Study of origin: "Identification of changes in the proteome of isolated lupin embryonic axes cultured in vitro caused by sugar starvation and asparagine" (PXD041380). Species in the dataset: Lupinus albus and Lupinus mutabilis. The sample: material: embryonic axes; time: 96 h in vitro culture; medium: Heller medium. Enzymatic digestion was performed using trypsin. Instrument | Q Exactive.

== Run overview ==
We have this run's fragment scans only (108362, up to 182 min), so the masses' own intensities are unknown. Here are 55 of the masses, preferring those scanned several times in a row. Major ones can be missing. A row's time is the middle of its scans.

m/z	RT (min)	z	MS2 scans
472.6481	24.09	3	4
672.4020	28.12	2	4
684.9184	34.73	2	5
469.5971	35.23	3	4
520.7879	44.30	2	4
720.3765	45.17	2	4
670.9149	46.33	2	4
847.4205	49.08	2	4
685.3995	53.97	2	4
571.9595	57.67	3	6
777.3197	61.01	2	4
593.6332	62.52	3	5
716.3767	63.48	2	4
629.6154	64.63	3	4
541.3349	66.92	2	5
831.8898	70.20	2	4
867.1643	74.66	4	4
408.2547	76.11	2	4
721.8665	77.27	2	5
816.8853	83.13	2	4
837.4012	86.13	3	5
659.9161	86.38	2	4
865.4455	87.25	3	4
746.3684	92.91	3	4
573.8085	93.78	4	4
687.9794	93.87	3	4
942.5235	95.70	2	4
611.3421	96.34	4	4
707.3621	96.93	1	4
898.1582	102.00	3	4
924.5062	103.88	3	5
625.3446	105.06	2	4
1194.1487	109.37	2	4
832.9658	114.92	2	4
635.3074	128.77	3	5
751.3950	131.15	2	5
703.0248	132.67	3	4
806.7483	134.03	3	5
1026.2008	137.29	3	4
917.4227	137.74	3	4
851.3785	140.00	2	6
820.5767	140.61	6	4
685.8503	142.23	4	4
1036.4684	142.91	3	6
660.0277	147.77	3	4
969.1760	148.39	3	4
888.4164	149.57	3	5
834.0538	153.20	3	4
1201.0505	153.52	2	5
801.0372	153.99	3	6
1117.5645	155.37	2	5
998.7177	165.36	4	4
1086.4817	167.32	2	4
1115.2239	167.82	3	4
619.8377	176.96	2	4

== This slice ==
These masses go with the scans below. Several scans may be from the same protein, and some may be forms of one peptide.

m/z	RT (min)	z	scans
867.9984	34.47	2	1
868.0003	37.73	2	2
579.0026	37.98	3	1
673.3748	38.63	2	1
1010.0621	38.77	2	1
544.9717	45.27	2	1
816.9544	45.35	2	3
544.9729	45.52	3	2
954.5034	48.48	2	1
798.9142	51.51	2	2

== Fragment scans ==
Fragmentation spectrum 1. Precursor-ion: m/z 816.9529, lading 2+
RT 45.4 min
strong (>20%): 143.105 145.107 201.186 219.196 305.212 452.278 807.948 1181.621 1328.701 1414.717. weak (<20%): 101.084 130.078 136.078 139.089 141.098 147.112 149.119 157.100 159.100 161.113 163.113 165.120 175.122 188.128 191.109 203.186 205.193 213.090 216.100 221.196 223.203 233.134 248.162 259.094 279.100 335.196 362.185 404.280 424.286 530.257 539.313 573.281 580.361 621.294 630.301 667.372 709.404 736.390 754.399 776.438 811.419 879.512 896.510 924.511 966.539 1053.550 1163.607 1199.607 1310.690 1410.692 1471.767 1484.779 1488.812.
Proposed peptides:
#1 (itraq8)-FSQSGIEEK(itraq8)	0.99
Protein: Putative hydrolase (Lalb_Chr02g0153581, A0A6A4R182, Lupinus albus)
Fragment matches: 580.361 [y(2)+], 709.404 [y(3)+], 879.512 [y(5)+], 966.539 [y(6)+], 1181.621 [y(8)+], 452.278 [b(1)+], 539.313 [b(2)+], 667.372 [b(3)+], 754.399 [b(4)+], 811.419 [b(5)+], 924.511 [b(6)+], 1053.550 [b(7)+], 1163.607 [y(8)-H2O+], 736.390 [b(4)-H2O+], 424.286 [a(1)+], 896.510 [a(6)+], 807.948 [prec-H2O++], 305.212 [intact tag]

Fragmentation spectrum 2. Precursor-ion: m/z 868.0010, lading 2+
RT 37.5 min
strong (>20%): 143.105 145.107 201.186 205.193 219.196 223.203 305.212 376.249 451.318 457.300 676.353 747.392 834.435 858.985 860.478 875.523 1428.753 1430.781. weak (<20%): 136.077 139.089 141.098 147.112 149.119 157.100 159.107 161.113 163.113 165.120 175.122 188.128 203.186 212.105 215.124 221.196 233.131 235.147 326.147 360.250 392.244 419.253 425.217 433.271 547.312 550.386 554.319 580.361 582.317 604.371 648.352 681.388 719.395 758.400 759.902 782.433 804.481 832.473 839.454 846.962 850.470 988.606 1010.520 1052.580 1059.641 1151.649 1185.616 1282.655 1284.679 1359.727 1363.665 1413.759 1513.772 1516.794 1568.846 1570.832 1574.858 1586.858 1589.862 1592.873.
Proposed peptides:
#1 (itraq8)-AGNEALPNNVK(itraq8)	0.99
Protein: Alpha/beta hydrolase fold-3 domain-containing protein (LLUT_LOCUS33152, A0AAV1YDH9, Lupinus luteus)
Fragment matches: 451.318 [y(1)+], 550.386 [y(2)+], 875.523 [y(5)+], 988.606 [y(6)+], 1059.641 [y(7)+], 376.249 [b(1)+], 433.271 [b(2)+], 547.312 [b(3)+], 676.353 [b(4)+], 747.392 [b(5)+], 860.478 [b(6)+], 1185.616 [b(9)+], 1284.679 [b(10)+], 719.395 [a(5)+], 858.985 [prec-H2O++], 326.147 [int PNN], 305.212 [intact tag]

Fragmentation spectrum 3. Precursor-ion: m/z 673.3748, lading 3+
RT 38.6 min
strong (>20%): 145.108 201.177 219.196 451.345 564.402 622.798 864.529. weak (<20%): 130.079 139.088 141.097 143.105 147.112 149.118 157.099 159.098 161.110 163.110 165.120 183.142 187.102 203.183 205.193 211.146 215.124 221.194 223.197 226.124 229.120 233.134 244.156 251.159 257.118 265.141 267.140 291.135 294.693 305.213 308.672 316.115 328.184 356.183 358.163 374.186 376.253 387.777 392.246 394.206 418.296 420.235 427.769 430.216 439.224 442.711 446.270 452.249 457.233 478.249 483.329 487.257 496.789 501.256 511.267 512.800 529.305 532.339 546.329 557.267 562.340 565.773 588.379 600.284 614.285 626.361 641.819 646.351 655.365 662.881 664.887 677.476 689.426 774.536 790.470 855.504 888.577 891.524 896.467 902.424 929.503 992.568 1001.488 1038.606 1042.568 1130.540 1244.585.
Proposed peptides:
#1 (itraq8)-SHSGNDVENPLIK(itraq8)	0.99
Protein: Putative phosphopantothenate--cysteine ligase (CTP) (Lalb_Chr08g0241771, A0A6A5MDK7, Lupinus albus)
Fragment matches: 564.402 [y(2)+], 677.476 [y(3)+], 774.536 [y(4)+], 387.777 [y(4)++], 888.577 [y(5)+], 392.246 [b(1)+], 529.305 [b(2)+], 308.672 [b(3)++], 394.206 [b(5)++], 902.424 [b(6)+], 1001.488 [b(7)+], 501.256 [b(7)++], 1130.540 [b(8)+], 565.773 [b(8)++], 1244.585 [b(9)+], 622.798 [b(9)++], 442.711 [b(6)-H2O++], 557.267 [b(8)-NH3++], 614.285 [b(9)-NH3++], 305.213 [intact tag]

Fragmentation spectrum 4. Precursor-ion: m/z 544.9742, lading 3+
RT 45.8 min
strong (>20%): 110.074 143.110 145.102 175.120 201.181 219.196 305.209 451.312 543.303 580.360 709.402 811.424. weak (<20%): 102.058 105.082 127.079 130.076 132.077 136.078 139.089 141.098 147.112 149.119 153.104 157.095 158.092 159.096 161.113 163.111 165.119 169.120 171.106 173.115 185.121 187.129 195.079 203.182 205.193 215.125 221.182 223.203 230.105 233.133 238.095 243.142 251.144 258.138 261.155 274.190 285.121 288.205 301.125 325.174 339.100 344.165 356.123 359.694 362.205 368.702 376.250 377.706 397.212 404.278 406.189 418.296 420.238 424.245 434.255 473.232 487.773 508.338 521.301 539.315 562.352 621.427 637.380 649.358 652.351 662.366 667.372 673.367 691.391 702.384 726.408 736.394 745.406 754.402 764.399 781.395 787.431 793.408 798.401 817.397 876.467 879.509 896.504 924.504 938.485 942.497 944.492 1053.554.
Same neutral mass as scan 1, at another charge and at about the same time. Recurring here: that scan's b(3)+, b(4)+, b(5)+, b(6)+, b(7)+, y(2)+, y(3)+ and y(5)+.
Proposed peptides:
#1 (itraq8)-FSQSGIEEK(itraq8)	0.99
Protein: Putative hydrolase (Lalb_Chr02g0153581, A0A6A4R182, Lupinus albus)
Fragment matches: 451.312 [y(1)+], 580.360 [y(2)+], 709.402 [y(3)+], 879.509 [y(5)+], 539.315 [b(2)+], 667.372 [b(3)+], 754.402 [b(4)+], 811.424 [b(5)+], 924.504 [b(6)+], 1053.554 [b(7)+], 562.352 [y(2)-H2O+], 691.391 [y(3)-H2O+], 521.301 [b(2)-H2O+], 649.358 [b(3)-H2O+], 736.394 [b(4)-H2O+], 793.408 [b(5)-H2O+], 726.408 [a(4)+]

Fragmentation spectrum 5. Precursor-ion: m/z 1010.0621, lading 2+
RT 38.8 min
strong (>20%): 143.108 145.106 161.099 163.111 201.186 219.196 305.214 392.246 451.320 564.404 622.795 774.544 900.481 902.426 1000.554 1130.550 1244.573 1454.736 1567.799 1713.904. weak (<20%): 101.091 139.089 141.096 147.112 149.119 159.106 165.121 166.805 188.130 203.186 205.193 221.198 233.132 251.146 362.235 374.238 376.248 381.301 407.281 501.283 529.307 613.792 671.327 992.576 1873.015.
Proposed peptides:
#1 (itraq8)-SHSGNDVENPLIK(itraq8) as its M+1 isotope	0.99
Protein: Putative phosphopantothenate--cysteine ligase (CTP) (Lalb_Chr08g0241771, A0A6A5MDK7, Lupinus albus)
Fragment matches: 451.320 [y(1)+], 564.404 [y(2)+], 774.544 [y(4)+], 392.246 [b(1)+], 529.307 [b(2)+], 902.426 [b(6)+], 1130.550 [b(8)+], 1244.573 [b(9)+], 622.795 [b(9)++], 671.327 [b(10)++], 1454.736 [b(11)+], 1567.799 [b(12)+], 613.792 [b(9)-H2O++], 1000.554 [prec-H2O++], 305.214 [intact tag]

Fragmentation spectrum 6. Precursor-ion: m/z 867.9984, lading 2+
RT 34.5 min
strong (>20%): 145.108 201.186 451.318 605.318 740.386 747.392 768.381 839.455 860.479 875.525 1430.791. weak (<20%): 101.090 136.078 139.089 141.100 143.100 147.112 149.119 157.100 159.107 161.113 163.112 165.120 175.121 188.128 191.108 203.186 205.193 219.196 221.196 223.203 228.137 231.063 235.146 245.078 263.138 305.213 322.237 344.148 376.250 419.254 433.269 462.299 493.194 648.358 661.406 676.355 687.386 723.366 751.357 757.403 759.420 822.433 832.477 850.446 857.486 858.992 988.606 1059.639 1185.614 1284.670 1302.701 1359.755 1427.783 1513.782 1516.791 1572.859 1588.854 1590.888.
The same precursor as scan 2, but 3 min earlier. The peaks in common include that scan's b(5)+, b(6)+, b(9)+, b(10)+, y(1)+, y(5)+, y(6)+ and y(7)+.
Proposed peptides:
#1 (itraq8)-AGNEALPNNVK(itraq8)	0.99
Protein: Alpha/beta hydrolase fold-3 domain-containing protein (LLUT_LOCUS33152, A0AAV1YDH9, Lupinus luteus)
Fragment matches: 451.318 [y(1)+], 875.525 [y(5)+], 988.606 [y(6)+], 1059.639 [y(7)+], 1359.755 [y(10)+], 376.250 [b(1)+], 433.269 [b(2)+], 676.355 [b(4)+], 747.392 [b(5)+], 860.479 [b(6)+], 1185.614 [b(9)+], 1284.670 [b(10)+], 648.358 [a(4)+], 832.477 [a(6)+], 858.992 [prec-H2O++], 305.213 [intact tag]

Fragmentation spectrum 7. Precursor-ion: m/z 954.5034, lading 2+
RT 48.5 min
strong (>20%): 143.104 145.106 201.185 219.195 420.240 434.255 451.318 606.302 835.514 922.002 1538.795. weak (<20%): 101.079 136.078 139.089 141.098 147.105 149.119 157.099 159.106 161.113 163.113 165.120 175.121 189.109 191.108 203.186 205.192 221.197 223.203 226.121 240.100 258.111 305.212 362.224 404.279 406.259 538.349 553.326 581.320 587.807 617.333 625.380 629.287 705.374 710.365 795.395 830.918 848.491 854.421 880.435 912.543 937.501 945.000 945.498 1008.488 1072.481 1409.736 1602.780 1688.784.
Proposed peptides:
#1 (itraq8)-EFESM(ox)QPLSSK(itraq8) as its M+1 isotope	0.99
Protein: Putative hyaluronan/mRNA-binding protein (Lalb_Chr19g0126511, A0A6A4NT56, Lupinus albus)
Fragment matches: 451.318 [y(1)+], 538.349 [y(2)+], 625.380 [y(3)+], 835.514 [y(5)+], 434.255 [b(1)+], 581.320 [b(2)+], 710.365 [b(3)+], 1072.481 [b(6)+], 880.435 [b(5)-CH4SO+], 1008.488 [b(6)-CH4SO+], 406.259 [a(1)+], 553.326 [a(2)+], 922.002 [prec-CH4SO++], 945.000 [prec-H2O++], 945.498 [prec-NH3++], 305.212 [intact tag]

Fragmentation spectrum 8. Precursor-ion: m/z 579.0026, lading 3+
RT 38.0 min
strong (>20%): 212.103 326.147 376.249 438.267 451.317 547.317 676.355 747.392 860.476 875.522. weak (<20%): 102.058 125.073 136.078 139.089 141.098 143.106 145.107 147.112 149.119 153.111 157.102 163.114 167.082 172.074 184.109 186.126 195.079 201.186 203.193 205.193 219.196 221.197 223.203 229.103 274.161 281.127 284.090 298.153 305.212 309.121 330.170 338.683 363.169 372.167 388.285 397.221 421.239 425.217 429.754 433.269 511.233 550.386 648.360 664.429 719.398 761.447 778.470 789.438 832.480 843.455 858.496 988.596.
Same neutral mass as scan 2, in a different charge state. Shared peaks include that scan's b(2)+, b(3)+, b(4)+, b(5)+, b(6)+, y(1)+, y(2)+ and y(5)+.
Proposed peptides:
#1 (itraq8)-AGNEALPNNVK(itraq8)	0.99
Protein: Alpha/beta hydrolase fold-3 domain-containing protein (LLUT_LOCUS33152, A0AAV1YDH9, Lupinus luteus)
Fragment matches: 451.317 [y(1)+], 550.386 [y(2)+], 664.429 [y(3)+], 778.470 [y(4)+], 875.522 [y(5)+], 438.267 [y(5)++], 376.249 [b(1)+], 433.269 [b(2)+], 547.317 [b(3)+], 676.355 [b(4)+], 747.392 [b(5)+], 860.476 [b(6)+], 761.447 [y(4)-NH3+], 858.496 [y(5)-NH3+], 429.754 [y(5)-NH3++], 843.455 [b(6)-NH3+], 648.360 [a(4)+], 719.398 [a(5)+], 832.480 [a(6)+], 184.109 [int PN-CO], 212.103 [int PN], 326.147 [int PNN], 305.212 [intact tag]

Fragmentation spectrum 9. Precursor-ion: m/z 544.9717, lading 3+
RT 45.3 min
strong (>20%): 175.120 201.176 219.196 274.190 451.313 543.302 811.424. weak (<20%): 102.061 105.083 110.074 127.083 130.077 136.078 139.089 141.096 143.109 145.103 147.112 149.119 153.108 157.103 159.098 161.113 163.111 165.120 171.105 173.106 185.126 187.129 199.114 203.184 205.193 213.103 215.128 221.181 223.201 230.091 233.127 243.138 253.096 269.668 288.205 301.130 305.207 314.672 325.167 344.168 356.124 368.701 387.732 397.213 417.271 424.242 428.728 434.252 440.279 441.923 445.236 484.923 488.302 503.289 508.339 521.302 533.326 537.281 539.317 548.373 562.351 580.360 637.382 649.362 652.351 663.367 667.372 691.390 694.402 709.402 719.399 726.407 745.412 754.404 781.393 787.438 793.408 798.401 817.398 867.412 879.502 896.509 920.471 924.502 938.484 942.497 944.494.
Same neutral mass as scan 1, at another charge and at about the same time. Recurring here: scan 1's b(2)+, b(3)+, b(4)+, b(5)+, b(6)+, y(2)+, y(3)+ and y(5)+.
Proposed peptides:
#1 (itraq8)-FSQSGIEEK(itraq8)	0.99
Protein: Putative hydrolase (Lalb_Chr02g0153581, A0A6A4R182, Lupinus albus)
Fragment matches: 451.313 [y(1)+], 580.360 [y(2)+], 709.402 [y(3)+], 879.502 [y(5)+], 539.317 [b(2)+], 667.372 [b(3)+], 754.404 [b(4)+], 811.424 [b(5)+], 924.502 [b(6)+], 562.351 [y(2)-H2O+], 691.390 [y(3)-H2O+], 521.302 [b(2)-H2O+], 649.362 [b(3)-H2O+], 793.408 [b(5)-H2O+], 726.407 [a(4)+], 896.509 [a(6)+]

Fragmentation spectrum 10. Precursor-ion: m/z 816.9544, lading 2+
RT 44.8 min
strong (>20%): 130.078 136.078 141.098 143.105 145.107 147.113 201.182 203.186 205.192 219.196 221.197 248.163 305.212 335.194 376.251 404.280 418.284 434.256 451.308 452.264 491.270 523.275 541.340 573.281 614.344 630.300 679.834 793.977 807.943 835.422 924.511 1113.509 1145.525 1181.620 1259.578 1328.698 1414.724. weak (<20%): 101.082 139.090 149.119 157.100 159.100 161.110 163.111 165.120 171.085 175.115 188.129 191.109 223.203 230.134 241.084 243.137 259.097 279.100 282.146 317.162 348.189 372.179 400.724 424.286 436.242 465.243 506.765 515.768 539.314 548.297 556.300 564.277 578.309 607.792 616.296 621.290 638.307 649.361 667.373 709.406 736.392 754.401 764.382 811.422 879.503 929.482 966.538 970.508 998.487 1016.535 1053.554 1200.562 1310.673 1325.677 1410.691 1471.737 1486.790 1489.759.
The same neutral mass as scan 9, at another charge and at about the same time. Recurring here: that scan's b(2)+, b(3)+, b(4)+, b(5)+, b(6)+, y(3)+ and y(5)+.
Proposed peptides:
#1 (itraq8)-FSQSGIEEK(itraq8)	0.90
Protein: Putative hydrolase (Lalb_Chr02g0153581, A0A6A4R182, Lupinus albus)
Fragment matches: 709.406 [y(3)+], 879.503 [y(5)+], 966.538 [y(6)+], 1181.620 [y(8)+], 539.314 [b(2)+], 667.373 [b(3)+], 754.401 [b(4)+], 811.422 [b(5)+], 924.511 [b(6)+], 1053.554 [b(7)+], 649.361 [b(3)-H2O+], 736.392 [b(4)-H2O+], 424.286 [a(1)+], 807.943 [prec-H2O++], 305.212 [intact tag]

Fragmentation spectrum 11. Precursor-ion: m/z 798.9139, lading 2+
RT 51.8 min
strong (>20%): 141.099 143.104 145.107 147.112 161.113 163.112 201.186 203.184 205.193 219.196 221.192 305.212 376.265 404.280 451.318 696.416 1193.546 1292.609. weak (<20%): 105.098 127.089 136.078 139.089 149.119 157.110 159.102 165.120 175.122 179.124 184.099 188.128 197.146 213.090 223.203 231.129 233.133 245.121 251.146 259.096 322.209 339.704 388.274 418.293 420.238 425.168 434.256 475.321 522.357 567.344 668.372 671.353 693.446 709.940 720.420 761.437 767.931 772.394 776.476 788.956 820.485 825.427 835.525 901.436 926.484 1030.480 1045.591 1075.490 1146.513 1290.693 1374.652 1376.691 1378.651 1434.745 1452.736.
Proposed peptides:
#1 (itraq8)-VYEETC(mmts)AK(itraq8)	0.99
Protein: MORF/ORRM1/DAG-like MORF domain-containing protein (Lalb_Chr20g0123621, A0A6A4NIF5, Lupinus albus)
Fragment matches: 451.318 [y(1)+], 522.357 [y(2)+], 671.353 [y(3)+], 772.394 [y(4)+], 901.436 [y(5)+], 1030.480 [y(6)+], 1193.546 [y(7)+], 404.280 [b(1)+], 567.344 [b(2)+], 825.427 [b(4)+], 926.484 [b(5)+], 1075.490 [b(6)+], 1146.513 [b(7)+], 136.078 [imm. Y], 305.212 [intact tag]

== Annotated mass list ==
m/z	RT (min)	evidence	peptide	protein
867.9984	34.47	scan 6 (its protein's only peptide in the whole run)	(itraq8)-AGNEALPNNVK(itraq8)	Alpha/beta hydrolase fold-3 domain-containing protein (A0AAV1YDH9) (rests on one peptide)
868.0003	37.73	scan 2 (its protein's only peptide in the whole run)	(itraq8)-AGNEALPNNVK(itraq8)	Alpha/beta hydrolase fold-3 domain-containing protein (A0AAV1YDH9) (rests on one peptide)
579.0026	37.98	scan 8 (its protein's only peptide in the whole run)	(itraq8)-AGNEALPNNVK(itraq8)	Alpha/beta hydrolase fold-3 domain-containing protein (A0AAV1YDH9) (rests on one peptide)
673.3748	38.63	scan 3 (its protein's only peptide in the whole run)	(itraq8)-SHSGNDVENPLIK(itraq8)	Putative phosphopantothenate--cysteine ligase (CTP) (A0A6A5MDK7) (rests on one peptide)
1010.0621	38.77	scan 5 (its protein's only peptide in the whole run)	(itraq8)-SHSGNDVENPLIK(itraq8) as its M+1 isotope	Putative phosphopantothenate--cysteine ligase (CTP) (A0A6A5MDK7) (rests on one peptide)
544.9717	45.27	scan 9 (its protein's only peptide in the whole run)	(itraq8)-FSQSGIEEK(itraq8)	Putative hydrolase (A0A6A4R182) (rests on one peptide)
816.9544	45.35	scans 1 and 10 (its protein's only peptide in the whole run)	(itraq8)-FSQSGIEEK(itraq8)	Putative hydrolase (A0A6A4R182) (rests on one peptide)
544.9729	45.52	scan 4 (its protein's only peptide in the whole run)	(itraq8)-FSQSGIEEK(itraq8)	Putative hydrolase (A0A6A4R182) (rests on one peptide)
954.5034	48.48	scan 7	(itraq8)-EFESM(ox)QPLSSK(itraq8) as its M+1 isotope	Putative hyaluronan/mRNA-binding protein (A0A6A4NT56)
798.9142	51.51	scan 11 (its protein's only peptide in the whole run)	(itraq8)-VYEETC(mmts)AK(itraq8)	MORF/ORRM1/DAG-like MORF domain-containing protein (A0A6A4NIF5) (rests on one peptide)